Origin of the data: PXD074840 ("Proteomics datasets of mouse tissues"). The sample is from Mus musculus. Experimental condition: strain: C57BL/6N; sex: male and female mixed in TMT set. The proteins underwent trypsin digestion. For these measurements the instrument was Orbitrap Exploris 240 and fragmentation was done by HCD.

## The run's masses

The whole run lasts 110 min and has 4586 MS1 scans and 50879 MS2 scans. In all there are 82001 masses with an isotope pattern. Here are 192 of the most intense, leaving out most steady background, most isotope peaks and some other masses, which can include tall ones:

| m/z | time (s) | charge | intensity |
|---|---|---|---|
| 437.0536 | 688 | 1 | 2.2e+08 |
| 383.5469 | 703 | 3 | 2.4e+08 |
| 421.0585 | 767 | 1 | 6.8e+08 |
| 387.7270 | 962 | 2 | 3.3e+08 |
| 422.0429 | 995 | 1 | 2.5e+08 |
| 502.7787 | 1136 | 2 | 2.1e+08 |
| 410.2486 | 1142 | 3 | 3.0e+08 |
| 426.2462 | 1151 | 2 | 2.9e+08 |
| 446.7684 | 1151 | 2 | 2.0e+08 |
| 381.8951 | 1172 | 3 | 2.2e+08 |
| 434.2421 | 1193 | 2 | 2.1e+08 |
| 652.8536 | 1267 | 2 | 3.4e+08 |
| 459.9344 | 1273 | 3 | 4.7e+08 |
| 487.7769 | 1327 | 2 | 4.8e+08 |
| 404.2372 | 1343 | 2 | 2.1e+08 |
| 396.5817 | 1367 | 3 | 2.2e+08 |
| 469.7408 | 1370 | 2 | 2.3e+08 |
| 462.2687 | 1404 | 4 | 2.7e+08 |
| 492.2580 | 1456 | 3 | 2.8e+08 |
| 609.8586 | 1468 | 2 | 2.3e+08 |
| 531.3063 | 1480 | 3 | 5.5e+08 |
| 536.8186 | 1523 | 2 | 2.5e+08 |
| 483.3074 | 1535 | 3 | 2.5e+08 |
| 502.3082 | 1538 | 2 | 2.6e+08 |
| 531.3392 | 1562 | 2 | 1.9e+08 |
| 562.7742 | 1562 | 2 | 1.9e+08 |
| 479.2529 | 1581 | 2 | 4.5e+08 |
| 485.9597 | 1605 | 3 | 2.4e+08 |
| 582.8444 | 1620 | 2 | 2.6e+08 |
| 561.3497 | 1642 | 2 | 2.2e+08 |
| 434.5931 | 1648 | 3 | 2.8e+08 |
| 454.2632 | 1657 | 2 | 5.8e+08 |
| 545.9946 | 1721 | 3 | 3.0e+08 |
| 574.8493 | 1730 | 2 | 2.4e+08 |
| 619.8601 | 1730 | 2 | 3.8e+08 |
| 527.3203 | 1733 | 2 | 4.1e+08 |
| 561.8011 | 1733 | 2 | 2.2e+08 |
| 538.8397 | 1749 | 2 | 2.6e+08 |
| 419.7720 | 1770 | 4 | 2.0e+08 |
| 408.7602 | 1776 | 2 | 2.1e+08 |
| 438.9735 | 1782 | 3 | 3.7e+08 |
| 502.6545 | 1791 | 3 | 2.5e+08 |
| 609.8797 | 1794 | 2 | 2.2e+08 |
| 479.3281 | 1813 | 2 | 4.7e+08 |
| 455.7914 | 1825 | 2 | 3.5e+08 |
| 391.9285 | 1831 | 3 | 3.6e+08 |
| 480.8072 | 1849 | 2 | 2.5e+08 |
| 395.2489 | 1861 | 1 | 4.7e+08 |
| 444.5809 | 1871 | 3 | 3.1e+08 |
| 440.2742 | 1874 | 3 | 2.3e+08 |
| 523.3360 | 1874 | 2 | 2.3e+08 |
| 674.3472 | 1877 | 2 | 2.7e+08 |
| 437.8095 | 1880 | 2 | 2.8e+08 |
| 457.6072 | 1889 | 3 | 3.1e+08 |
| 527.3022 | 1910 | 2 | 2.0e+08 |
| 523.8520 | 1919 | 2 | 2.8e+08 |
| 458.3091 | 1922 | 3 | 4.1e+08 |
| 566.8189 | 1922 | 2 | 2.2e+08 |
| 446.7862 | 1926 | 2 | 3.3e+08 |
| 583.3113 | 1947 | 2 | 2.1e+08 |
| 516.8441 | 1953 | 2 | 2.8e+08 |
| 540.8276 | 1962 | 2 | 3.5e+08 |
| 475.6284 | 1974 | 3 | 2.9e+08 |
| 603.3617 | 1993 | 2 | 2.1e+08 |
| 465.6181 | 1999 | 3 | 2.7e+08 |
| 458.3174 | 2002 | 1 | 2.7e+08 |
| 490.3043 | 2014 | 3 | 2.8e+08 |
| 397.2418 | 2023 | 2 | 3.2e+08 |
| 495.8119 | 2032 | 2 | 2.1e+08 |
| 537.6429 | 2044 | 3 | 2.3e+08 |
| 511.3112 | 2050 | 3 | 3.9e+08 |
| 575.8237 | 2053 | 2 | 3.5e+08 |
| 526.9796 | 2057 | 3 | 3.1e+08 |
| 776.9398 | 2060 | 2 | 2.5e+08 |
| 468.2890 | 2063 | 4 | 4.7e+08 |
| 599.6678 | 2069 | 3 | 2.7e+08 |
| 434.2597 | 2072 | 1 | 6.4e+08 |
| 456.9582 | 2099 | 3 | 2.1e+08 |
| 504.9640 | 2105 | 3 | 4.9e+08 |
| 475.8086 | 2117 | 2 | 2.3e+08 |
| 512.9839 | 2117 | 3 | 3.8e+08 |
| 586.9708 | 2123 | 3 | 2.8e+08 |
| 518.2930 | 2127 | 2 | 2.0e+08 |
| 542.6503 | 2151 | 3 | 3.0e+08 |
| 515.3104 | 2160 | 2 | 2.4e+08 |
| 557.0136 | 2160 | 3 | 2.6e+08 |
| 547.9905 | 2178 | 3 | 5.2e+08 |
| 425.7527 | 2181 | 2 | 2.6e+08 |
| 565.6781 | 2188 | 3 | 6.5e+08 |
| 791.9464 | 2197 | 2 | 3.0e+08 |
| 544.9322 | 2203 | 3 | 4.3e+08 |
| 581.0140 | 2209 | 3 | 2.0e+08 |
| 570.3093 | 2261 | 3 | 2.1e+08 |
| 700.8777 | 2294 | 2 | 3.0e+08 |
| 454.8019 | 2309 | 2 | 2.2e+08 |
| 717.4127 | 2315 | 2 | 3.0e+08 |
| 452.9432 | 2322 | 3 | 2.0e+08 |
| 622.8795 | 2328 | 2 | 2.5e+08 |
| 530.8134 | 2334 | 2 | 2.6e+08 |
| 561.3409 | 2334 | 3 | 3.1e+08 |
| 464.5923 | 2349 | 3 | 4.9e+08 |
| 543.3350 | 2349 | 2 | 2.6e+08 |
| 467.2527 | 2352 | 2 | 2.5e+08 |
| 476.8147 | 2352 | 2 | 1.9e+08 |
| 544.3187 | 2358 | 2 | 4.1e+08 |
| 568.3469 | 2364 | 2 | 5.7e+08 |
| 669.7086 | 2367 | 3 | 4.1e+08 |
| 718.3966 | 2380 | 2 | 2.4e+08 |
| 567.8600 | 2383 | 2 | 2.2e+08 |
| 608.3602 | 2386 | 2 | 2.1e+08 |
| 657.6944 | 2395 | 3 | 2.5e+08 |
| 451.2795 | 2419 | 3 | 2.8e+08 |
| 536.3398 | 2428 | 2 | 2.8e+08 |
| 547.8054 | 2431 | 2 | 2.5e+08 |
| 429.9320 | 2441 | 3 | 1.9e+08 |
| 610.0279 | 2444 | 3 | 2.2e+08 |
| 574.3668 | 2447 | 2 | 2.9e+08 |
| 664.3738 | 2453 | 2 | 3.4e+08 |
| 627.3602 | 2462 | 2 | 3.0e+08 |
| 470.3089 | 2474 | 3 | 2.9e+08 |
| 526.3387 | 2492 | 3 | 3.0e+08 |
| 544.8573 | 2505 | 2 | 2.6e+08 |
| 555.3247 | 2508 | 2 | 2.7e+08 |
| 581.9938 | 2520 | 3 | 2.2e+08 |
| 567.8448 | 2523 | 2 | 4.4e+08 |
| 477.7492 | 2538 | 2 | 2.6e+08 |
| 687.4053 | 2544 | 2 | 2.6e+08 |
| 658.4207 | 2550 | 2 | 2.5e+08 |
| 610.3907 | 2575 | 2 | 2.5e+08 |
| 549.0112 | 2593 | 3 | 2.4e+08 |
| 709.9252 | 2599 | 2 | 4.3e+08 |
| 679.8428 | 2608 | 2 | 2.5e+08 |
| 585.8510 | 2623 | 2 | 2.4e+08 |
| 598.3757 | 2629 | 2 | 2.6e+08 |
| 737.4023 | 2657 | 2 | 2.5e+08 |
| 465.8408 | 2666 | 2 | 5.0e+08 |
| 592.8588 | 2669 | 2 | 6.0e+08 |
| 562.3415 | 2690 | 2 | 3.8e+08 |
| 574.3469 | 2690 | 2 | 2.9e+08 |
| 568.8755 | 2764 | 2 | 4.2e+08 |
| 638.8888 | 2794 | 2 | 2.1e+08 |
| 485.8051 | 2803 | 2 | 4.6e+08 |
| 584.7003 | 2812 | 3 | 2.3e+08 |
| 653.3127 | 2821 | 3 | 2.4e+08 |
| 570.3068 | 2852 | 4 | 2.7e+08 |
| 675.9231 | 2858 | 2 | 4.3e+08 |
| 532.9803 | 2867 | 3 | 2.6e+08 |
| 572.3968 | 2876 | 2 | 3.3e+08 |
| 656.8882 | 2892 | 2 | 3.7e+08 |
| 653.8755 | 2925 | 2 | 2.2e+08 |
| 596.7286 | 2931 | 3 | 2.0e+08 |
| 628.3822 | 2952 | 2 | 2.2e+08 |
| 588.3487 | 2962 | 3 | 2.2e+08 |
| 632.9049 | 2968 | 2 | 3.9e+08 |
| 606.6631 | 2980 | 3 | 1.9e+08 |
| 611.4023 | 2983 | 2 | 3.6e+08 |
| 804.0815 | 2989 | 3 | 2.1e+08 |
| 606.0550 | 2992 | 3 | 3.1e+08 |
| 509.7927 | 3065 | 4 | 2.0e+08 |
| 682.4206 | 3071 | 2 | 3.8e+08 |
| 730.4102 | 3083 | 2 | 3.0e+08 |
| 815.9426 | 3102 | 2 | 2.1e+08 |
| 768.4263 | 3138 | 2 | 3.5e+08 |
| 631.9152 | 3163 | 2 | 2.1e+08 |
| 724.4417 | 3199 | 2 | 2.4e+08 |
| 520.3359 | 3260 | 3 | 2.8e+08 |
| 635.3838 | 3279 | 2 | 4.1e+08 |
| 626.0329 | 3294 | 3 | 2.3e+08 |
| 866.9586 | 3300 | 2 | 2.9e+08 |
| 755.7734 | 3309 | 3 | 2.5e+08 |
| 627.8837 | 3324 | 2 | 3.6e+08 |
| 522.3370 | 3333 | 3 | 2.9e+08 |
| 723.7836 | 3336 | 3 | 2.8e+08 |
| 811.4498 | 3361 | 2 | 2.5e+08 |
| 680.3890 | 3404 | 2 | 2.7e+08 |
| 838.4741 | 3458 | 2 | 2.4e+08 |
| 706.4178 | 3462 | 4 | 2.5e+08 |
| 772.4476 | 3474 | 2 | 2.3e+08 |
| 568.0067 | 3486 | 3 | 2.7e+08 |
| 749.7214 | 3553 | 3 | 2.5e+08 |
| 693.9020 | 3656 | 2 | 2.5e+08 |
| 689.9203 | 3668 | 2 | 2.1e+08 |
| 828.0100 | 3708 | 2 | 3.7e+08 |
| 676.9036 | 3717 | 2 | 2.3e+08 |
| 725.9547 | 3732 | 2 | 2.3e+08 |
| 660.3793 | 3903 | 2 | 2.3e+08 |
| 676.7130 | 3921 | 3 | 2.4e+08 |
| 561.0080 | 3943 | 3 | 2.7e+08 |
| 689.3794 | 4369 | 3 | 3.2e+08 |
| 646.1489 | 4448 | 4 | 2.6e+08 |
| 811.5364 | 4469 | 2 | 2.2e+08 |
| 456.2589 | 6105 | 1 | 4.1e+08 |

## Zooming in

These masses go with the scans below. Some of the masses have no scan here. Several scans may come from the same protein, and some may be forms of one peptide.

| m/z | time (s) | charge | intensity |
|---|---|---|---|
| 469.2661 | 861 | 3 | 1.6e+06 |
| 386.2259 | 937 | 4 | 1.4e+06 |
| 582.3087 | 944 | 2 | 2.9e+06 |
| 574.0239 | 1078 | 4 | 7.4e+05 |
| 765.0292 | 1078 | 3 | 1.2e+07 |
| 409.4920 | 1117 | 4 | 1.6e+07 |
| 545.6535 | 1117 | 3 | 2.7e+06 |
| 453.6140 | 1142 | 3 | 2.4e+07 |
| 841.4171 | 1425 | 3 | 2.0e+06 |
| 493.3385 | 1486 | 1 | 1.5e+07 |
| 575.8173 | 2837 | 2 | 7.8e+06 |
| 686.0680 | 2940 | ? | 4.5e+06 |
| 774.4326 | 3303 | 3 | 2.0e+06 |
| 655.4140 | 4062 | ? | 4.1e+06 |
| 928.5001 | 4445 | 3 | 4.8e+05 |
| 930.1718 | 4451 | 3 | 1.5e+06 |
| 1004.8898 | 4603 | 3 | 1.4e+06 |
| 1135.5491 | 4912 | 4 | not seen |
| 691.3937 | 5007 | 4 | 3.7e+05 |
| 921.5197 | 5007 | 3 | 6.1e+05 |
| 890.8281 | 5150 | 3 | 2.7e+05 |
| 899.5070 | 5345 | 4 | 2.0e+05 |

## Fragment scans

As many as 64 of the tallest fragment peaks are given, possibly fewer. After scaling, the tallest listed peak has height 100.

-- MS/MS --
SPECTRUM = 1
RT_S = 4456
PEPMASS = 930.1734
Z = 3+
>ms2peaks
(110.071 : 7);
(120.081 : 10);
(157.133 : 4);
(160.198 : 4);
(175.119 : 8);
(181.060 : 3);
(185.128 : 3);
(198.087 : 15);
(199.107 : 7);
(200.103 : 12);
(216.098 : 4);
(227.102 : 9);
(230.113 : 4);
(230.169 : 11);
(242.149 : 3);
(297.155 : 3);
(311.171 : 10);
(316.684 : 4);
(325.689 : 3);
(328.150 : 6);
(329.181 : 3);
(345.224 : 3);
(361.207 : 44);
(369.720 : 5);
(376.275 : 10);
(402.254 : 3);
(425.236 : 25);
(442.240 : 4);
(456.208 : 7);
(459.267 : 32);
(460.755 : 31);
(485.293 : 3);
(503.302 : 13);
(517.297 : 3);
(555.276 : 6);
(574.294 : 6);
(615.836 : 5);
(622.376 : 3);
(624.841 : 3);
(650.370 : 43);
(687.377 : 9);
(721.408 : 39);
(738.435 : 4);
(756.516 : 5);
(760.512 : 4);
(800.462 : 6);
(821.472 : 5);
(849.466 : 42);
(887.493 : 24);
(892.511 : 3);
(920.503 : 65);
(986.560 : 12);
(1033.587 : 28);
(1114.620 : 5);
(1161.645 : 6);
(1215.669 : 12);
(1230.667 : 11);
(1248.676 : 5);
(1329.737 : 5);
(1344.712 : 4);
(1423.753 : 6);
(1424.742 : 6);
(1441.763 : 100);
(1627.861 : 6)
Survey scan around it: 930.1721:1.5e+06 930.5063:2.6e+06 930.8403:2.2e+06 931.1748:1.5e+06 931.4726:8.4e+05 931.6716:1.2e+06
Interpretation: [TMT6plex]-TATFAQALQSVPETQVSILDNGLR
Assignment confidence: secure, 99%
From: Cytochrome b-c1 complex subunit 1, mitochondrial (Uqcrc1, Q9CZ13)
Marked peaks: 1441.763 [y13], 920.503 [b7], 650.370 [b4], 849.466 [b6], 721.408 [b5], 459.267 [y4], 1033.587 [b8], 887.493 [y8], 198.087 [internal-QS-H2O], 503.302 [b3], 1215.669 [y11], 986.560 [y9], 200.103 [internal-AQ], 1230.667 [b10-H2O], 230.169 [whole tag], 311.171 [internal-LQS-H2O], 120.081 [imm. F], 227.102 [internal-PE], 687.377 [y6], 175.119 [y1], 456.208 [internal-PETQ], 199.107 [internal-PE-CO], 555.276 [internal-PETQV], 1423.753 [y13-H2O], 1424.742 [y13-NH3], 1161.645 [b9], 574.294 [y5], 1627.861 [y15], 800.462 [y7], 328.150 [internal-PET], 821.472 [a6], 1329.737 [b11-H2O], 1114.620 [y10], 1248.676 [b10], 157.133 [internal-AL-CO], 230.113 [internal-TQ], 216.098 [internal-QS], 442.240 [y4-NH3], 1344.712 [y12], 242.149 [internal-LQ], 329.181 [internal-LQS], 345.224 [y3], 622.376 [a4], 402.254 [b2], 892.511 [a7], 185.128 [internal-AL], 485.293 [b3-H2O]

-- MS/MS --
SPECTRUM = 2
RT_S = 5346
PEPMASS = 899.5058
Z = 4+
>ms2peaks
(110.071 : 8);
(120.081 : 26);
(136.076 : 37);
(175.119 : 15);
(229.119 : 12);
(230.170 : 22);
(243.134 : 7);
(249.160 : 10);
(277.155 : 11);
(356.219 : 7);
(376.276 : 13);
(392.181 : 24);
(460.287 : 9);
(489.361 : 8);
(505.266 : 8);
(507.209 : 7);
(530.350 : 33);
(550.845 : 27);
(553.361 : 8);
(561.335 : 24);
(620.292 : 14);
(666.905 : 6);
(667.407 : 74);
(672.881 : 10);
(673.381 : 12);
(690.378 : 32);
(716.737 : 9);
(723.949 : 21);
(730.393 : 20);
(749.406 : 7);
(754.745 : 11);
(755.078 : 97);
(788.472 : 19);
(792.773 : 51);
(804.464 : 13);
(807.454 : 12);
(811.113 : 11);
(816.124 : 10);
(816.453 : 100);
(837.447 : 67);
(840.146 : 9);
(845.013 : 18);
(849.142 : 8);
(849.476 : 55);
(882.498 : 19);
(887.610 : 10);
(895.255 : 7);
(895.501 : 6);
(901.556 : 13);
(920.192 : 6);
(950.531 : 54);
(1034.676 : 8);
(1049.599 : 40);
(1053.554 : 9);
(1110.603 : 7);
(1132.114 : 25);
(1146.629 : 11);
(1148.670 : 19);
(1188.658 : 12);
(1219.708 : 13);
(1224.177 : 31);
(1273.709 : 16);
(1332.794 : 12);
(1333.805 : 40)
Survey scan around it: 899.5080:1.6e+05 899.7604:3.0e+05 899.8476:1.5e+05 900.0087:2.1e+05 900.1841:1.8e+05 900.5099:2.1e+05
Interpretation: unknown

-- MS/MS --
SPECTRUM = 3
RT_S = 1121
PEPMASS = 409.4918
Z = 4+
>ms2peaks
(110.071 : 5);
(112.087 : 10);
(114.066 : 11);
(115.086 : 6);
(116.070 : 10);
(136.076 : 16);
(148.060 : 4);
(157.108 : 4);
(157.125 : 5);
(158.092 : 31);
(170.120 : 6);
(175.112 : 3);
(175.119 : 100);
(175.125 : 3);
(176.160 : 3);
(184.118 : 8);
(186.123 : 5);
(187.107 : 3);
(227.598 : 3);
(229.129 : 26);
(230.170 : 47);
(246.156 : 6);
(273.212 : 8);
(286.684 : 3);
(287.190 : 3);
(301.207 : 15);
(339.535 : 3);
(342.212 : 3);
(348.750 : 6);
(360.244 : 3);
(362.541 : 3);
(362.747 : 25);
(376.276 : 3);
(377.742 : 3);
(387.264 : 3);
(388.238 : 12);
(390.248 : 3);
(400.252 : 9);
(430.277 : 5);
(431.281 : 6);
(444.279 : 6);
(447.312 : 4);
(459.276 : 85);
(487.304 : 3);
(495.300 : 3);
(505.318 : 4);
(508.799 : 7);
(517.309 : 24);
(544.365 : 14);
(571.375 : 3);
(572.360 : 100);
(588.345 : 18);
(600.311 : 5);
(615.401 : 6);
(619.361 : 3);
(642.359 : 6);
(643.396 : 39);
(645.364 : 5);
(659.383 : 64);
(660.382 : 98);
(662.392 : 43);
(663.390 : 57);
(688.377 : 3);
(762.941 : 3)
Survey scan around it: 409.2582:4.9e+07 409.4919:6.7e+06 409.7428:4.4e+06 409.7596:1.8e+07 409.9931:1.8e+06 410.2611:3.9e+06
Interpretation: [TMT6plex]-HK[TMT6plex]YENK[TMT6plex]E
Assignment confidence: probable, 90%
From: Cytochrome b-c1 complex subunit 9 (Uqcr10, Q8R1I1)
Marked peaks: 230.170 [whole tag], 362.747 [b2(2+)], 136.076 [imm. Y], 184.118 [b1(2+)], 508.799 [b4(2+)], 444.279 [b3(2+)], 110.071 [imm. H], 505.318 [y2], 148.060 [y1], 339.535 [b4(3+)], 487.304 [y2-H2O], 619.361 [y3]

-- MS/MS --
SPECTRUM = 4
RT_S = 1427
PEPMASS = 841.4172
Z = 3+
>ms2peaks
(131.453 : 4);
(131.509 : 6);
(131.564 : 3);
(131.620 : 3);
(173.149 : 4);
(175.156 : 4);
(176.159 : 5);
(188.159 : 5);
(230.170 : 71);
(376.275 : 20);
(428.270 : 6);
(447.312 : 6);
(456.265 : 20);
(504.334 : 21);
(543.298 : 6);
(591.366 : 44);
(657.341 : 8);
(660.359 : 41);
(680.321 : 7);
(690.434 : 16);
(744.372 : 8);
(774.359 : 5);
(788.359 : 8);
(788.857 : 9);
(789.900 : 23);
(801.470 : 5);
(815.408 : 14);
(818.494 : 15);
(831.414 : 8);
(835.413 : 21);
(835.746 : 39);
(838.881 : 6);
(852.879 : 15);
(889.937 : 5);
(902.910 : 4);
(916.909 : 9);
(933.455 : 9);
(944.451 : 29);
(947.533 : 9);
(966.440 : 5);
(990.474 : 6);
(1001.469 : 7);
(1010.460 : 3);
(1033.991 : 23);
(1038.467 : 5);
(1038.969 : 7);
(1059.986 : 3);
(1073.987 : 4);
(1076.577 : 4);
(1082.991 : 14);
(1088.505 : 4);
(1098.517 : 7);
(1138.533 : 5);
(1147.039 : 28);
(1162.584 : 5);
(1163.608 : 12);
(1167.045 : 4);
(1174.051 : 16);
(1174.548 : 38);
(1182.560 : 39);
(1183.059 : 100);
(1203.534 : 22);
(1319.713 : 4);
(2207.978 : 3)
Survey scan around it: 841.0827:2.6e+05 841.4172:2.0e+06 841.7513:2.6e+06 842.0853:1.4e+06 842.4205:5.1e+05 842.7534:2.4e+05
Interpretation: [TMT6plex]-PESNSAEGSDRSEEQVSGAK[TMT6plex]
Assignment confidence: secure, 99%
From: 2-hydroxyacyl-CoA lyase 1 (Hacl1, Q9QXE0)
Marked peaks: 230.170 [whole tag], 591.366 [y4], 660.359 [y10(2+)], 835.746 [prec-NH3(3+)], 944.451 [b7], 1033.991 [y18(2+)], 789.900 [y13(2+)], 1203.534 [b10], 504.334 [y3], 835.413 [prec-H2O(3+)], 376.275 [y1], 456.265 [b2], 690.434 [y5], 852.879 [b14(2+)], 818.494 [y6], 815.408 [b6], 1163.608 [y9], 916.909 [b15(2+)], 933.455 [y16(2+)], 947.533 [y7], 788.857 [b13(2+) M+1], 744.372 [b5], 788.359 [b13(2+)], 657.341 [b4], 1038.969 [b18(2+) M+1], 1098.517 [y19(2+)], 1001.469 [b8], 680.321 [b11(2+)], 543.298 [b3], 428.270 [a2], 990.474 [y17(2+)], 447.312 [y2], 966.440 [b16(2+)], 801.470 [y6-NH3], 889.937 [y15(2+)], 1038.467 [b18(2+)], 1088.505 [b9], 1073.987 [b19(2+)], 1319.713 [y10], 1076.577 [y8]

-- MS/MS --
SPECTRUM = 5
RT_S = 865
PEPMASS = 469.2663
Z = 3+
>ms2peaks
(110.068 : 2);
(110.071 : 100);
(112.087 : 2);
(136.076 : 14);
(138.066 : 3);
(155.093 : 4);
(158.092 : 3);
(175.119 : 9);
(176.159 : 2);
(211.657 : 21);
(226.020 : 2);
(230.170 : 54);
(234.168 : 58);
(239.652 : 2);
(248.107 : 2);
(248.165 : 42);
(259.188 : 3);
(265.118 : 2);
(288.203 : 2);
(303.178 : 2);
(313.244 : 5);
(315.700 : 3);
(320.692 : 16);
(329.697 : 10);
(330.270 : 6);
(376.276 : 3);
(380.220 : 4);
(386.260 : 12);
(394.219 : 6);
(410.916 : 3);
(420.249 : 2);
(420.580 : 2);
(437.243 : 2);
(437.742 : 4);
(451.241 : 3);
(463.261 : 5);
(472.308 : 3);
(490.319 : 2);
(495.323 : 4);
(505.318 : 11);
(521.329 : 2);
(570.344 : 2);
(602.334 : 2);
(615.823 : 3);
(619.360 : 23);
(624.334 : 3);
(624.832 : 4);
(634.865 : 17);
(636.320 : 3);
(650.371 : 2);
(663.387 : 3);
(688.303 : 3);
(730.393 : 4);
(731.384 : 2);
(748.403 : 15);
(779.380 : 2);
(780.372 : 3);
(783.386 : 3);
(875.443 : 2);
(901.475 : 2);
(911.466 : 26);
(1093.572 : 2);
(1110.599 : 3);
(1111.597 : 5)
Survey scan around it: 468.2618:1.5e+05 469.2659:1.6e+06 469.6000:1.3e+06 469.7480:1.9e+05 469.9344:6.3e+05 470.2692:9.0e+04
Compared with scan 3, the neutral mass is about 229.16 Da lighter. The peaks in common include that scan's y2 and y3. Moved by the same mass, divided by the ion's charge: that scan's b2(2+) to 248.165, b3(2+) to 329.697, b4(2+) to 394.219.
Interpretation: HK[TMT6plex]YENK[TMT6plex]E
Assignment confidence: secure, 98%
From: Cytochrome b-c1 complex subunit 9 (Uqcr10, Q8R1I1)
Marked peaks: 110.071 [imm. H], 230.170 [whole tag], 248.165 [b2(2+)], 911.466 [y5], 619.360 [y3], 634.865 [y6(2+)], 320.692 [b3-H2O(2+)], 748.403 [y4], 136.076 [imm. Y], 505.318 [y2], 329.697 [b3(2+)], 394.219 [b4(2+)], 463.261 [prec-H2O(3+)], 495.323 [b2], 730.393 [y4-H2O], 451.241 [b5(2+)], 472.308 [internal-NK[TMT6plex]], 602.334 [y3-NH3], 239.652 [b2-NH3(2+)], 650.371 [internal-K[TMT6plex]YE], 521.329 [internal-K[TMT6plex]Y], 731.384 [y4-NH3], 901.475 [b5]

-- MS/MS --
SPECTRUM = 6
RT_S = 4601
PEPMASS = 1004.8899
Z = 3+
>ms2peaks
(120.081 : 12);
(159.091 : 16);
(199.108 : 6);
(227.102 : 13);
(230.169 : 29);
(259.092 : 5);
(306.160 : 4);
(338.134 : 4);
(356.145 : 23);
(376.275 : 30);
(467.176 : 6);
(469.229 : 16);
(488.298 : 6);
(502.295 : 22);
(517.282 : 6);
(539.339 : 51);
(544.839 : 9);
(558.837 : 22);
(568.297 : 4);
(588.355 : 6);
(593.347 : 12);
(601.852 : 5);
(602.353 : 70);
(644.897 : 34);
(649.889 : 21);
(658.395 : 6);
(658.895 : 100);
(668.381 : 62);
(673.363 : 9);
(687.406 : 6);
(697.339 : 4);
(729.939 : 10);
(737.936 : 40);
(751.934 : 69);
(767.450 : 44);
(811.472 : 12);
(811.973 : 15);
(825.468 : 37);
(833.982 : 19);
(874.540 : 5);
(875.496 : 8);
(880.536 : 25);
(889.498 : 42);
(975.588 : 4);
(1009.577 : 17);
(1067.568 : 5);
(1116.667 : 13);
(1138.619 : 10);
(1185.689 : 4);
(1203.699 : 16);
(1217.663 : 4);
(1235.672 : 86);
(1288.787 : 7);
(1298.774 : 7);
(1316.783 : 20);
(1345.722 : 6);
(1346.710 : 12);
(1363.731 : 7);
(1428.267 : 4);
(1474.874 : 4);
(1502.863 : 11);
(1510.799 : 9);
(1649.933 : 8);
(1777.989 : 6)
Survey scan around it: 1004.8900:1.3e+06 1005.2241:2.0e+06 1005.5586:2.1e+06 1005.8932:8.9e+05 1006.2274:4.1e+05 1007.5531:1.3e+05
Interpretation: [TMT6plex]-SAEK[TMT6plex]EISLWFQPEELVEYK[TMT6plex]
Assignment confidence: secure, 99%
From: Nucleoside diphosphate kinase A (Nme1, P15532)
Marked peaks: 658.895 [b8(2+)], 1235.672 [y8], 602.353 [b7(2+)], 751.934 [b9(2+)], 668.381 [y3], 539.339 [y2], 767.450 [y4], 889.498 [b11(2+)], 825.468 [b10(2+)], 376.275 [y1], 230.169 [whole tag], 880.536 [y5], 356.145 [internal-PEE], 558.837 [b6(2+)], 502.295 [b5(2+)], 649.889 [b8-H2O(2+)], 1316.783 [b8], 1009.577 [y6], 469.229 [internal-PEEL], 1203.699 [b7], 159.091 [imm. W], 1116.667 [b6], 227.102 [internal-PE], 1346.710 [y9-NH3], 120.081 [imm. F], 593.347 [b7-H2O(2+)], 1502.863 [b9], 1138.619 [y7], 1510.799 [y10], 673.363 [y9-H2O(2+)], 1649.933 [b10], 1298.774 [b8-H2O], 1363.731 [y9], 1288.787 [a8], 1777.989 [b11], 517.282 [b3], 1345.722 [y9-H2O], 199.108 [internal-PE-CO], 259.092 [internal-EE], 874.540 [b4], 1185.689 [b7-H2O], 338.134 [internal-PEE-H2O], 697.339 [internal-PEELVE], 1217.663 [y8-H2O], 568.297 [internal-PEELV], 1474.874 [a9]

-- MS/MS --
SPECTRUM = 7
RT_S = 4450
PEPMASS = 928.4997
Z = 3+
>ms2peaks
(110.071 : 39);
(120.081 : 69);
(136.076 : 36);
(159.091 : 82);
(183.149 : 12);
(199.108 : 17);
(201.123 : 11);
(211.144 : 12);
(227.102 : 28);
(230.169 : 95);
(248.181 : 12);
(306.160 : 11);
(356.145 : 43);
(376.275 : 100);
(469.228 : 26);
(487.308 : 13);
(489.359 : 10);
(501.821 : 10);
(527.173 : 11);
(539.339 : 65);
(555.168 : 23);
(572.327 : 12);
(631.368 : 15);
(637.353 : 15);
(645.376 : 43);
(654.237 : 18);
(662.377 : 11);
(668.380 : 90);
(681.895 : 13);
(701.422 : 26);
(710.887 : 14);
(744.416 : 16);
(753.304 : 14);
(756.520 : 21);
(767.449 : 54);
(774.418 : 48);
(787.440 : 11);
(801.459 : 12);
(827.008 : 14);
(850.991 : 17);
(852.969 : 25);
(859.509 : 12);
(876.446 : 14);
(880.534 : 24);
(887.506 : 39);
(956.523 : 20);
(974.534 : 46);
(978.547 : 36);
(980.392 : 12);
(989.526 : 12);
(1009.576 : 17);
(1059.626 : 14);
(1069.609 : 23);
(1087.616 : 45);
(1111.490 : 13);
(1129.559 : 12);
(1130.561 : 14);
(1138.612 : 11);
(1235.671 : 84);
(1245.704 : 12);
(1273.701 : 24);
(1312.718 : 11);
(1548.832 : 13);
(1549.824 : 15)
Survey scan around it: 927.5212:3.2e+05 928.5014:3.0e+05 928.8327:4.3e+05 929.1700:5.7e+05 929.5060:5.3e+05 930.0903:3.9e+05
Relative to scan 6, the neutral mass is about 229.17 Da lighter. The peaks in common include that scan's y1, y2, y3, y4, y5, y6, y7 and y8. Shifted by that mass: scan 6's b4 to 645.376, b6 to 887.506, b7 to 974.534, b8 to 1087.616, b9 to 1273.701.
Interpretation: SAEK[TMT6plex]EISLWFQPEELVEYK[TMT6plex]
Assignment confidence: secure, 99%
From: Nucleoside diphosphate kinase A (Nme1, P15532)
Marked peaks: 376.275 [y1], 230.169 [whole tag], 668.380 [y3], 1235.671 [y8], 159.091 [imm. W], 120.081 [imm. F], 539.339 [y2], 767.449 [y4], 774.418 [b5], 974.534 [b7], 1087.616 [b8], 645.376 [b4], 356.145 [internal-PEE], 887.506 [b6], 136.076 [imm. Y], 227.102 [internal-PE], 469.228 [internal-PEEL], 1273.701 [b9], 880.534 [y5], 1069.609 [b8-H2O], 956.523 [b7-H2O], 199.108 [internal-PE-CO], 1009.576 [y6], 1549.824 [b11 M+1], 637.353 [b9(2+)], 1059.626 [a8], 710.887 [b10(2+)], 1548.832 [b11], 487.308 [internal-EK[TMT6plex]], 859.509 [a6], 1245.704 [a9], 201.123 [internal-IS], 1138.612 [y7]

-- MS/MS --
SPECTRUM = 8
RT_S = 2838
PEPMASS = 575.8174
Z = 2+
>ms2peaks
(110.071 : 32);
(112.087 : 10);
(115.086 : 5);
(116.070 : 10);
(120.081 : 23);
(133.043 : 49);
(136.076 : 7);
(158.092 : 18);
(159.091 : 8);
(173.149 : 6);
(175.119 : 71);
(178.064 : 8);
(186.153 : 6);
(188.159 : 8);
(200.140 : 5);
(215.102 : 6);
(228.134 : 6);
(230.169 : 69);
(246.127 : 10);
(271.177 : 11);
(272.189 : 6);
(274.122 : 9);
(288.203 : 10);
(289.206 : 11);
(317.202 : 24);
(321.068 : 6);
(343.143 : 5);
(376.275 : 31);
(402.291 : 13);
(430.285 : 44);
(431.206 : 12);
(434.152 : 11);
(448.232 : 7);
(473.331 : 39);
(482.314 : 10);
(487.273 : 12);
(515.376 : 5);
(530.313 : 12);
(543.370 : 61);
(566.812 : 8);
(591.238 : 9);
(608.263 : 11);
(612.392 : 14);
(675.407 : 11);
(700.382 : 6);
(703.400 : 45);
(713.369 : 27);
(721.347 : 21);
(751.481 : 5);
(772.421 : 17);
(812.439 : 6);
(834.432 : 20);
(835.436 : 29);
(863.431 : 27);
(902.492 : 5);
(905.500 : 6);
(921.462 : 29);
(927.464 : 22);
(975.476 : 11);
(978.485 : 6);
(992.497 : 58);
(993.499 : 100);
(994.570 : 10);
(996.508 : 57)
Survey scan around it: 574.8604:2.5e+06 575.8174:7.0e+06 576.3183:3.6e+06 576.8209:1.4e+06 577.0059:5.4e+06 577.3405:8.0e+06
Interpretation: [TMT6plex]-SILC[Carbamidomethyl]C[Carbamidomethyl]LR
Assignment confidence: secure, 98%
From: Prostaglandin E synthase 3 (Ptges3, Q9R0Q7)
Marked peaks: 175.119 [y1], 230.169 [whole tag], 543.370 [b3], 133.043 [imm. C(cam)], 703.400 [b4], 430.285 [b2], 835.436 [a5], 863.431 [b5], 317.202 [b1], 721.347 [y5], 834.432 [y6], 158.092 [y1-NH3], 402.291 [a2], 431.206 [y3-NH3], 271.177 [y2-NH3], 434.152 [internal-LC[Carbamidomethyl]C[Carbamidomethyl]], 608.263 [y4], 675.407 [a4], 289.206 [a1], 112.087 [imm. R-NH3], 288.203 [y2], 591.238 [y4-NH3], 566.812 [prec-H2O(2+)], 448.232 [y3], 515.376 [a3]

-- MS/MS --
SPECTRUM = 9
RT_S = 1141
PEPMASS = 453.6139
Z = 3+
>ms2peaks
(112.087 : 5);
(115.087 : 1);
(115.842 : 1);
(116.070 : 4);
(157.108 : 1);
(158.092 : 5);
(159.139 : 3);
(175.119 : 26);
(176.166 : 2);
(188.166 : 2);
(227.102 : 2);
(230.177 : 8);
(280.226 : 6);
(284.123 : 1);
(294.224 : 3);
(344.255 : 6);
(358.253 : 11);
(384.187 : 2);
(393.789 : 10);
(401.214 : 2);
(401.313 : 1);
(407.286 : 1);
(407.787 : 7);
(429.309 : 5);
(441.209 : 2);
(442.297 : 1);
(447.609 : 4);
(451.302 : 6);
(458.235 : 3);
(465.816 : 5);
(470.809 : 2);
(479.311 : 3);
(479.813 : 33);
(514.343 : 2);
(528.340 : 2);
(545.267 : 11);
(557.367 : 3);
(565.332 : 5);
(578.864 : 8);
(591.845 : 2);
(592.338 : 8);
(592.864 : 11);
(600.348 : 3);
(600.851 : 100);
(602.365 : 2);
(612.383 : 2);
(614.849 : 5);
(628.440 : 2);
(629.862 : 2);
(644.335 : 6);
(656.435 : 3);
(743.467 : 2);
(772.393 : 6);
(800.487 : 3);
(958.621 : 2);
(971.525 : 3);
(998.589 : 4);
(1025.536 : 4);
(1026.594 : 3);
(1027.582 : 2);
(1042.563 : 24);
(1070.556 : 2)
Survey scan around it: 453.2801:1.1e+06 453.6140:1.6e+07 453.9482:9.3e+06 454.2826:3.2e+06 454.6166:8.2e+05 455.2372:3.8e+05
Interpretation: [TMT6plex]-K[TMT6plex]QVSGPER
Assignment confidence: favoured, 80%
Lower-ranked matches: none of these (outside chance, 20%)
From: Alpha-crystallin B chain (Cryab, P23927), if the peptide is right
Marked peaks: 479.813 [b5(2+)], 175.119 [y1], 545.267 [y5], 592.864 [b7(2+)], 358.253 [b2(2+)], 407.787 [b3(2+)], 644.335 [y6], 772.393 [y7], 451.302 [b4(2+)], 158.092 [y1-NH3], 112.087 [imm. R-NH3], 447.609 [prec-H2O(3+)], 294.224 [b1(2+)], 458.235 [y4], 384.187 [y3-NH3], 401.214 [y3], 528.340 [b6(2+)], 470.809 [b5-H2O(2+)], 441.209 [y4-NH3], 958.621 [b5], 442.297 [b4-H2O(2+)]

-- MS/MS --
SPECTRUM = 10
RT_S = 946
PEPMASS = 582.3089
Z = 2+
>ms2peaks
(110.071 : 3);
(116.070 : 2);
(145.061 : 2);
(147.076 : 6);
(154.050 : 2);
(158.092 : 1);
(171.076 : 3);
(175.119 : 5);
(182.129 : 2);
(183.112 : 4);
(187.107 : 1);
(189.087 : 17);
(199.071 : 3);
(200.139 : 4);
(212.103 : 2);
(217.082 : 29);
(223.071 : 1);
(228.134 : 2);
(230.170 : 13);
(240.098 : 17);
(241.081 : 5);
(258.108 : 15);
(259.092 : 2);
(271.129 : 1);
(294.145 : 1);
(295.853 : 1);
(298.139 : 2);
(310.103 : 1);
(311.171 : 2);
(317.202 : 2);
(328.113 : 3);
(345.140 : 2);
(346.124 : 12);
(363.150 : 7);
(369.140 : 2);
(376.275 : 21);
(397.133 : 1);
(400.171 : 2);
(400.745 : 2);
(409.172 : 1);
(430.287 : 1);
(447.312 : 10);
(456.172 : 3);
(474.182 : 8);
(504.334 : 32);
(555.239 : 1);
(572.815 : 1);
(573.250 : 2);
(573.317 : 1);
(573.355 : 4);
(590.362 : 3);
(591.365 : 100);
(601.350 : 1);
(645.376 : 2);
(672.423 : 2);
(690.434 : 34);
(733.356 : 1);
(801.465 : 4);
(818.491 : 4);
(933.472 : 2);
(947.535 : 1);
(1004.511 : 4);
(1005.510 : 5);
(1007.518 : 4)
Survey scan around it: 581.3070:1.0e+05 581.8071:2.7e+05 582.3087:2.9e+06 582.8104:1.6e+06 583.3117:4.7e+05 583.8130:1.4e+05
Compared with scan 4, the neutral mass is about 1358.63 Da lighter. Shared peaks include scan 4's y1, y2, y3, y4, y5, y6 and y7.
Interpretation: SEEQVSGAK[TMT6plex]
Assignment confidence: secure, 99%
From: 2-hydroxyacyl-CoA lyase 1 (Hacl1, Q9QXE0)
Marked peaks: 591.365 [y4], 690.434 [y5], 504.334 [y3], 217.082 [b2], 376.275 [y1], 189.087 [a2], 240.098 [internal-EQ-H2O], 258.108 [internal-EQ], 230.170 [whole tag], 346.124 [b3], 447.312 [y2], 474.182 [b4], 241.081 [internal-EE-H2O], 818.491 [y6], 801.465 [y6-NH3], 200.139 [internal-QV-CO], 573.355 [y4-H2O], 328.113 [b3-H2O], 456.172 [b4-H2O], 199.071 [b2-H2O], 400.745 [y6-H2O(2+)], 672.423 [y5-H2O], 259.092 [internal-EE], 228.134 [internal-QV], 145.061 [internal-SG], 573.250 [b5], 947.535 [y7], 430.287 [y2-NH3], 187.107 [internal-VS], 555.239 [b5-H2O]

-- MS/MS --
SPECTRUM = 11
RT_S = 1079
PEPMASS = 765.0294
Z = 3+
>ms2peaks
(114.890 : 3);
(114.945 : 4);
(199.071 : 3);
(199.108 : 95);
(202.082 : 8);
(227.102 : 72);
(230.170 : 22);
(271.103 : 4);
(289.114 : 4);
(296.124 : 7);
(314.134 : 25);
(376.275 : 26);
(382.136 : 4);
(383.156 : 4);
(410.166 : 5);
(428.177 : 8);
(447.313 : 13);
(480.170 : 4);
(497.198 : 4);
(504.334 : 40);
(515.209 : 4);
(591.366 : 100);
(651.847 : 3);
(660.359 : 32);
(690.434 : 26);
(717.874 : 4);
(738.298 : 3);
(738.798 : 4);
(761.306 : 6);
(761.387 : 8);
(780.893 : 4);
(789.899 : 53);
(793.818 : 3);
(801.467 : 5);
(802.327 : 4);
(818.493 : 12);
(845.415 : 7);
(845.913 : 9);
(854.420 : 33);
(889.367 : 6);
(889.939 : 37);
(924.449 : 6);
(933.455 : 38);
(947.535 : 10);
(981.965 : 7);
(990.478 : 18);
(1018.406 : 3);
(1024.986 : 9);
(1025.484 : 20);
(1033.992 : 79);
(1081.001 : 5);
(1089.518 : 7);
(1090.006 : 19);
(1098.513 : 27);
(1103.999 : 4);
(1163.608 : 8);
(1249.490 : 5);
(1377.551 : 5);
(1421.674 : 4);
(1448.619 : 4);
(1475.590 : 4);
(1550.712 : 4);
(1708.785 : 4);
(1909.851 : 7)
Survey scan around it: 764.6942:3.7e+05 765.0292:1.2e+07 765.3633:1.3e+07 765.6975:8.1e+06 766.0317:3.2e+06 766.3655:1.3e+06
Relative to scan 4, the neutral mass is about 229.16 Da lighter. Shared peaks include that scan's y9, y10(2+), y13(2+), y15(2+), y16(2+), y17(2+), y18(2+) and y19(2+). Moved by the same mass, divided by the ion's charge: scan 4's b2 to 227.102, b3 to 314.134, b4 to 428.177, b5 to 515.209, b14(2+) to 738.298.
Interpretation: PESNSAEGSDRSEEQVSGAK[TMT6plex]
Assignment confidence: secure, 99%
From: 2-hydroxyacyl-CoA lyase 1 (Hacl1, Q9QXE0)
Marked peaks: 591.366 [y4], 199.108 [a2], 1033.992 [y18(2+)], 227.102 [b2], 789.899 [y13(2+)], 504.334 [y3], 933.455 [y16(2+)], 889.939 [y15(2+)], 854.420 [y14(2+)], 660.359 [y10(2+)], 1098.513 [y19(2+)], 690.434 [y5], 376.275 [y1], 314.134 [b3], 230.170 [whole tag], 1025.484 [y18-NH3(2+)], 1090.006 [y19-NH3(2+)], 990.478 [y17(2+)], 447.313 [y2], 818.493 [y6], 947.535 [y7], 1024.986 [y18-H2O(2+)], 845.913 [y14-NH3(2+)], 202.082 [internal-SN], 428.177 [b4], 1163.608 [y9], 761.387 [y12(2+)], 1089.518 [y19-H2O(2+)], 845.415 [y14-H2O(2+)], 296.124 [b3-H2O], 981.965 [y17-NH3(2+)], 924.449 [y16-H2O(2+)], 801.467 [y6-NH3], 410.166 [b4-H2O], 289.114 [internal-SNS], 515.209 [b5], 497.198 [b5-H2O], 1475.590 [b14], 738.798 [b14(2+) M+1], 271.103 [internal-SNS-H2O], 802.327 [b15(2+)], 717.874 [y11(2+)], 780.893 [y13-H2O(2+)], 651.847 [y10-NH3(2+)], 738.298 [b14(2+)], 793.818 [b15-NH3(2+)]

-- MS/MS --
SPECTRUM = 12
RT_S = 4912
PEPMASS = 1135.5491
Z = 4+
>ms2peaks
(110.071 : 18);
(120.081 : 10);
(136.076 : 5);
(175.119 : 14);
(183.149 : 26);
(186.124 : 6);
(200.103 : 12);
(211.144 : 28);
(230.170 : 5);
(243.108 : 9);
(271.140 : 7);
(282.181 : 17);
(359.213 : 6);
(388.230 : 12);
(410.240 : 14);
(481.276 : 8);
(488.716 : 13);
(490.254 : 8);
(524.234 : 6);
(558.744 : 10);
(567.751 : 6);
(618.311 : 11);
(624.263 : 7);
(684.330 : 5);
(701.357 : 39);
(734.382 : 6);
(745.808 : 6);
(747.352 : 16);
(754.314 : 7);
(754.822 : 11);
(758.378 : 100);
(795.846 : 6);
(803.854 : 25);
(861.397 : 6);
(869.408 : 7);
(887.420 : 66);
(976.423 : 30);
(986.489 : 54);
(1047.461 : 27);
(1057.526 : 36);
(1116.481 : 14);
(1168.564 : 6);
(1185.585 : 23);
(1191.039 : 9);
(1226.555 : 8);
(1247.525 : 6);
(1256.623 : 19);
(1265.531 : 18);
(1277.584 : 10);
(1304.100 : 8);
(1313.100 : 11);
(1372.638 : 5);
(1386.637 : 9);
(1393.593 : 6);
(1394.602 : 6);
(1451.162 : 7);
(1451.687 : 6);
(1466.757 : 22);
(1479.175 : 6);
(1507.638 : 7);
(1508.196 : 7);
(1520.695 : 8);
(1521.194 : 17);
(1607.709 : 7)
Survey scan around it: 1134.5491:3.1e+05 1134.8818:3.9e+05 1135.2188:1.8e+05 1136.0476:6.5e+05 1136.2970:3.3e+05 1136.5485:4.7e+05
Interpretation: [TMT6plex]-EMQENDASMQNVVFDYLH[Oxidation]ATAFQGTPLAQAVEGPSENVR
Assignment confidence: favoured, 75%
Lower-ranked matches: [TMT6plex]-EMQENDASMQNVVFDYLHATAFQGTP[Oxidation]LAQAVEGPSENVR (outside chance, 15%)
The peaks do not settle the modification site.
From: Cytochrome b-c1 complex subunit 1, mitochondrial (Uqcrc1, Q9CZ13)
Marked peaks, taking the likeliest candidate: 758.378 [y7], 887.420 [y8], 986.489 [y9], 701.357 [y6], 1057.526 [y10], 976.423 [b6], 211.144 [internal-PL], 1047.461 [b7], 183.149 [internal-PL-CO], 1185.585 [y11], 1466.757 [y14], 1256.623 [y12], 110.071 [imm. H], 1265.531 [b9], 282.181 [internal-PLA], 747.352 [b4], 1116.481 [b8-H2O], 175.119 [y1], 410.240 [internal-PLAQ], 388.230 [y3], 200.103 [internal-AQ], 618.311 [b3], 120.081 [imm. F], 243.108 [internal-QN], 490.254 [b2], 481.276 [internal-PLAQA], 1507.638 [b11], 869.408 [y8-H2O], 271.140 [internal-AQA], 1394.602 [b10 M+1], 1393.593 [b10], 861.397 [b5], 1168.564 [y11-NH3], 359.213 [b1], 1247.525 [b9-H2O], 136.076 [imm. Y], 230.170 [whole tag], 684.330 [y6-NH3]

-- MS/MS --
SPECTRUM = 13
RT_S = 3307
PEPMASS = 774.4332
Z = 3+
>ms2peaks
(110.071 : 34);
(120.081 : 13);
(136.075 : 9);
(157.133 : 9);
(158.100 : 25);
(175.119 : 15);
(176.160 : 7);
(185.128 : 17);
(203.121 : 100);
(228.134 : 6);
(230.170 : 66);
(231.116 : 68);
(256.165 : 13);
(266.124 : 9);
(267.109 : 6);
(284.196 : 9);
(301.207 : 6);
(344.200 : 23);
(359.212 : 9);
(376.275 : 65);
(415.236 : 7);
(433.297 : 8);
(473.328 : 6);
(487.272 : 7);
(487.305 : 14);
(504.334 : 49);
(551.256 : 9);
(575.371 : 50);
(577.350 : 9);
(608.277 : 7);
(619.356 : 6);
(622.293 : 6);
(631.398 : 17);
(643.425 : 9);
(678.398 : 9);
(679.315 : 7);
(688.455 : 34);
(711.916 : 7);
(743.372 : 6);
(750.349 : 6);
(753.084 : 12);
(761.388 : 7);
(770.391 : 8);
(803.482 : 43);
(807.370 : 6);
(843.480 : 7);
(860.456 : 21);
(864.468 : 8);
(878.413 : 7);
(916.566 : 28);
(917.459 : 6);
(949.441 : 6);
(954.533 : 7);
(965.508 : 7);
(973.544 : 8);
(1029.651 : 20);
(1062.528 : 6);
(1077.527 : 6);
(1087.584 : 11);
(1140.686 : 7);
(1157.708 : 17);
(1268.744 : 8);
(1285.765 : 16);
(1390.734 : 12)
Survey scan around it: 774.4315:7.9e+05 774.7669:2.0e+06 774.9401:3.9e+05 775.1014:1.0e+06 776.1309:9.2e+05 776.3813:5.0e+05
Interpretation: MVLAAAGGVEHQQLLDLAQK[TMT6plex]
Assignment confidence: secure, 99%
From: Cytochrome b-c1 complex subunit 1, mitochondrial (Uqcrc1, Q9CZ13)
Marked peaks: 203.121 [a2], 231.116 [b2], 230.170 [whole tag], 376.275 [y1], 575.371 [y3], 504.334 [y2], 803.482 [y5], 688.455 [y4], 110.071 [imm. H], 916.566 [y6], 344.200 [b3], 1029.651 [y7], 185.128 [internal-LA], 1157.708 [y8], 1285.765 [y9], 487.305 [y2-NH3], 256.165 [internal-LAA], 157.133 [internal-LA-CO], 284.196 [internal-VLA], 266.124 [internal-HQ], 1268.744 [y9-NH3], 415.236 [b4], 711.916 [y10(2+)], 1140.686 [y8-NH3], 267.109 [internal-EH]

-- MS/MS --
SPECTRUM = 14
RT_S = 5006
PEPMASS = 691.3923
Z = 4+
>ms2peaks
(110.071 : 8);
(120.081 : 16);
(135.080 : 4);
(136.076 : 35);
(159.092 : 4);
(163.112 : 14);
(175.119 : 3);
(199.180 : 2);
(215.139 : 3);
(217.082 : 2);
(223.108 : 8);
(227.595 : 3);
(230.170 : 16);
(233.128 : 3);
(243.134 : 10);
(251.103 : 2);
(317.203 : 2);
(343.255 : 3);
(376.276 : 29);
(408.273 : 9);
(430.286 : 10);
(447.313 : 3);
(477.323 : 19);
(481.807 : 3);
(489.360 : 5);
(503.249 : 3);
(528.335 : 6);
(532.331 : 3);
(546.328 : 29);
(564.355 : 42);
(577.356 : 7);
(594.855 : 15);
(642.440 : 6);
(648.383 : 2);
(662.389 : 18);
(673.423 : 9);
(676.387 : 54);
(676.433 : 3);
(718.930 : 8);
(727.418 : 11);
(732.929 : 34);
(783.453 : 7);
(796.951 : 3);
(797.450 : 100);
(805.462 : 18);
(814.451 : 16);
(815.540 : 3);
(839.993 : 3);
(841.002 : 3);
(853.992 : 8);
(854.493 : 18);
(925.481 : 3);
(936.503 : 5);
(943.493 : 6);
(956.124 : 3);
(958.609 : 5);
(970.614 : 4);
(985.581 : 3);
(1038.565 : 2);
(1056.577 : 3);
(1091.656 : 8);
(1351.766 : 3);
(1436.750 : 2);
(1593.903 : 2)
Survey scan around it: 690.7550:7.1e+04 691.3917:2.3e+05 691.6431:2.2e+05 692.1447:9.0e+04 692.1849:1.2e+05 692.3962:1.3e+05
Interpretation: [TMT6plex]-LK[TMT6plex]DFEPYLEILESYSTK[TMT6plex]
Assignment confidence: secure, 99%
From: Sphingosine-1-phosphate lyase 1 (Sgpl1, Q8R0X7)
Marked peaks: 797.450 [b9(2+)], 676.387 [b7(2+)], 564.355 [y3], 136.076 [imm. Y], 732.929 [b8(2+)], 546.328 [b5(2+)], 376.276 [y1], 477.323 [y2], 230.170 [whole tag], 120.081 [imm. F], 814.451 [y5], 594.855 [b6(2+)], 727.418 [y4], 243.134 [internal-LE], 408.273 [b3(2+)], 1091.656 [b5], 853.992 [b10(2+)], 223.108 [internal-SY-CO], 943.493 [y6], 1351.766 [b7], 503.249 [internal-EPYL], 1056.577 [y7], 925.481 [y6-H2O], 343.255 [b1], 215.139 [internal-LE-CO], 481.807 [b4(2+)], 815.540 [b3], 1593.903 [b9], 1038.565 [y7-H2O], 251.103 [internal-SY], 217.082 [internal-ES]

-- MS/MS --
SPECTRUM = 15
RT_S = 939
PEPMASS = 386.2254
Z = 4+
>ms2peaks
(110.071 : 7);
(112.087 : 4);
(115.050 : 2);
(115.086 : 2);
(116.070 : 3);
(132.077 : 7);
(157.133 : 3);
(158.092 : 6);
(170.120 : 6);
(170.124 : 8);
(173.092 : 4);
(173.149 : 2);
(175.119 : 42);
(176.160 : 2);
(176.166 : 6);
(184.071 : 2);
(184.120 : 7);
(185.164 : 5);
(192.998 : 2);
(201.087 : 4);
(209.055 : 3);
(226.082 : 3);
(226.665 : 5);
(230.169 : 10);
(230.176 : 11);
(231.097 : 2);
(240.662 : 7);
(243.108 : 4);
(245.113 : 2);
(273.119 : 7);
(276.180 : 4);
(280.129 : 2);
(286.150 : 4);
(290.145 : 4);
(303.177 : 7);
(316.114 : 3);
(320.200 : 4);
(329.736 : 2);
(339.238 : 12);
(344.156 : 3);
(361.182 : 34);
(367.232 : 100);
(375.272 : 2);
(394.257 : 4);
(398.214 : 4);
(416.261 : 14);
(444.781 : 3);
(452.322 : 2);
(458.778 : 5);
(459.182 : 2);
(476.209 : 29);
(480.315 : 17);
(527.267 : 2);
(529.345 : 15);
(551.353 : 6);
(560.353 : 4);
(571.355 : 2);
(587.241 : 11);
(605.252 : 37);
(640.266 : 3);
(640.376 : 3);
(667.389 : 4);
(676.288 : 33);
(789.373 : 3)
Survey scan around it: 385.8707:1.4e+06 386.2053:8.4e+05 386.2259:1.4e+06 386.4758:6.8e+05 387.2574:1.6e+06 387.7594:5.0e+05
Interpretation: [TMT6plex]-K[TMT6plex]AEEVSQHR
Assignment confidence: uncertain, 50%
Lower-ranked matches: none of these (uncertain, 50%)
From: Transport and Golgi organization protein 1 homolog (Mia3, Q8BI84), if the peptide is right
Marked peaks: 175.119 [y1], 230.169 [whole tag], 110.071 [imm. H], 158.092 [y1-NH3], 458.778 [b4(2+)], 112.087 [imm. R-NH3], 394.257 [b3(2+)], 527.267 [y4], 329.736 [b2(2+)]

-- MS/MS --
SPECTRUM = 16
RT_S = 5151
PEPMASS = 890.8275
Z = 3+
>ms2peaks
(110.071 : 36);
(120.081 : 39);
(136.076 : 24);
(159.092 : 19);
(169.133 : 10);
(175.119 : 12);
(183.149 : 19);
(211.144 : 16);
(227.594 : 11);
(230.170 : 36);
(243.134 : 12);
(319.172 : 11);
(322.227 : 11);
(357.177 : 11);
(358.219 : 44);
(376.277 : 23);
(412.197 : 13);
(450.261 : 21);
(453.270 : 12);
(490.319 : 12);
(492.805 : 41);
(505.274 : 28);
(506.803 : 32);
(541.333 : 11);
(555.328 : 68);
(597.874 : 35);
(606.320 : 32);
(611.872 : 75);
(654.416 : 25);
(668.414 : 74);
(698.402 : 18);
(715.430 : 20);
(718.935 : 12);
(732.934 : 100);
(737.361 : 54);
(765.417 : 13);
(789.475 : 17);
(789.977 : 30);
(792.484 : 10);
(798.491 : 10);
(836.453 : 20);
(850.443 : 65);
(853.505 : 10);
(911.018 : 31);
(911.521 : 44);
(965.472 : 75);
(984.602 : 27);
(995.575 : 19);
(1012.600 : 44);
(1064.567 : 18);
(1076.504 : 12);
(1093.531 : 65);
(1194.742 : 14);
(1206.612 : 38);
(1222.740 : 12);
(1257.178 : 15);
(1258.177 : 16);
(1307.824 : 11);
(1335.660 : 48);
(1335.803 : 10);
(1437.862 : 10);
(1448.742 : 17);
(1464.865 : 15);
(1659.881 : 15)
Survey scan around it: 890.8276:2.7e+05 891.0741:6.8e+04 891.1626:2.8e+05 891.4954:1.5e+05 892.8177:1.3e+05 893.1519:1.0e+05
Interpretation: [TMT6plex]-TLRDPSLPLLELQDIMTSVSGR
Assignment confidence: secure, 99%
From: Acetyl-CoA carboxylase 1 (Acaca, Q5SWU9)
Marked peaks: 732.934 [b11(2+)], 965.472 [y9], 611.872 [b9(2+)], 668.414 [b10(2+)], 555.328 [b8(2+)], 850.443 [y8], 1093.531 [y10], 737.361 [y7], 1335.660 [y12], 1012.600 [b7], 358.219 [b4(2+)], 911.521 [b14(2+) M+1], 1206.612 [y11], 230.170 [whole tag], 506.803 [b7(2+)], 606.320 [y6], 911.018 [b14(2+)], 789.977 [b12(2+) M+1], 505.274 [y5], 984.602 [a7], 450.261 [b6(2+)], 715.430 [b4], 995.575 [b7-NH3], 183.149 [internal-LP-CO], 698.402 [b4-NH3], 789.475 [b12(2+)], 1448.742 [y13], 211.144 [internal-LP], 1464.865 [b11], 1194.742 [a9], 1222.740 [b9], 453.270 [internal-PLLE], 1076.504 [y10-NH3], 243.134 [internal-LE], 175.119 [y1], 357.177 [internal-LQD], 319.172 [y3], 853.505 [b13(2+)]

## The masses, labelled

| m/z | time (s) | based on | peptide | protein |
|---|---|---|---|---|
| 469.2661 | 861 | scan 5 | HK[TMT6plex]YENK[TMT6plex]E | Uqcr10 |
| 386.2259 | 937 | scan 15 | [TMT6plex]-K[TMT6plex]AEEVSQHR (only a guess) | Mia3, if the peptide is right |
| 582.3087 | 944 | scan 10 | SEEQVSGAK[TMT6plex] | Hacl1 |
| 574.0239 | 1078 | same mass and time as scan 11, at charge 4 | PESNSAEGSDRSEEQVSGAK[TMT6plex] | Hacl1 |
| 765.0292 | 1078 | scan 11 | PESNSAEGSDRSEEQVSGAK[TMT6plex] | Hacl1 |
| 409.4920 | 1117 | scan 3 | [TMT6plex]-HK[TMT6plex]YENK[TMT6plex]E | Uqcr10 |
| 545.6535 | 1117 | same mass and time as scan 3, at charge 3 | [TMT6plex]-HK[TMT6plex]YENK[TMT6plex]E | Uqcr10 |
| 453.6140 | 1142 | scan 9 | [TMT6plex]-K[TMT6plex]QVSGPER (uncertain) | Cryab, if the peptide is right |
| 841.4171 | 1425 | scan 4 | [TMT6plex]-PESNSAEGSDRSEEQVSGAK[TMT6plex] | Hacl1 |
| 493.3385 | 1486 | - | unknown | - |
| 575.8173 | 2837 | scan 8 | [TMT6plex]-SILC[Carbamidomethyl]C[Carbamidomethyl]LR | Ptges3 |
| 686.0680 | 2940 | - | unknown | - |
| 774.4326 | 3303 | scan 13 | MVLAAAGGVEHQQLLDLAQK[TMT6plex] | Uqcrc1 |
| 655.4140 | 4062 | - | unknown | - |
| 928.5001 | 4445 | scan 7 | SAEK[TMT6plex]EISLWFQPEELVEYK[TMT6plex] | Nme1 |
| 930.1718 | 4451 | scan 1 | [TMT6plex]-TATFAQALQSVPETQVSILDNGLR | Uqcrc1 |
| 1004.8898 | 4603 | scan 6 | [TMT6plex]-SAEK[TMT6plex]EISLWFQPEELVEYK[TMT6plex] | Nme1 |
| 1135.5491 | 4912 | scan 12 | [TMT6plex]-EMQENDASMQNVVFDYLH[Oxidation]ATAFQGTPLAQAVEGPSENVR (site uncertain) | Uqcrc1 |
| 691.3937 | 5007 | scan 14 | [TMT6plex]-LK[TMT6plex]DFEPYLEILESYSTK[TMT6plex] | Sgpl1 |
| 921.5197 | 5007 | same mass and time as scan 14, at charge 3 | [TMT6plex]-LK[TMT6plex]DFEPYLEILESYSTK[TMT6plex] | Sgpl1 |
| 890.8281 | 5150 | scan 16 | [TMT6plex]-TLRDPSLPLLELQDIMTSVSGR | Acaca |
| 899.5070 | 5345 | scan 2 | unknown | - |

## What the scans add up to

- Scans 1, 12 and 13: 3 peptides of Cytochrome b-c1 complex subunit 1, mitochondrial (Uqcrc1, Q9CZ13). These scans cover residues 35-58, 171-209 and 229-248 of its 480 residues.
- Scans 4, 10 and 11: 2 peptides of 2-hydroxyacyl-CoA lyase 1 (Hacl1, Q9QXE0). These scans cover residues 2-21 of its 581 residues.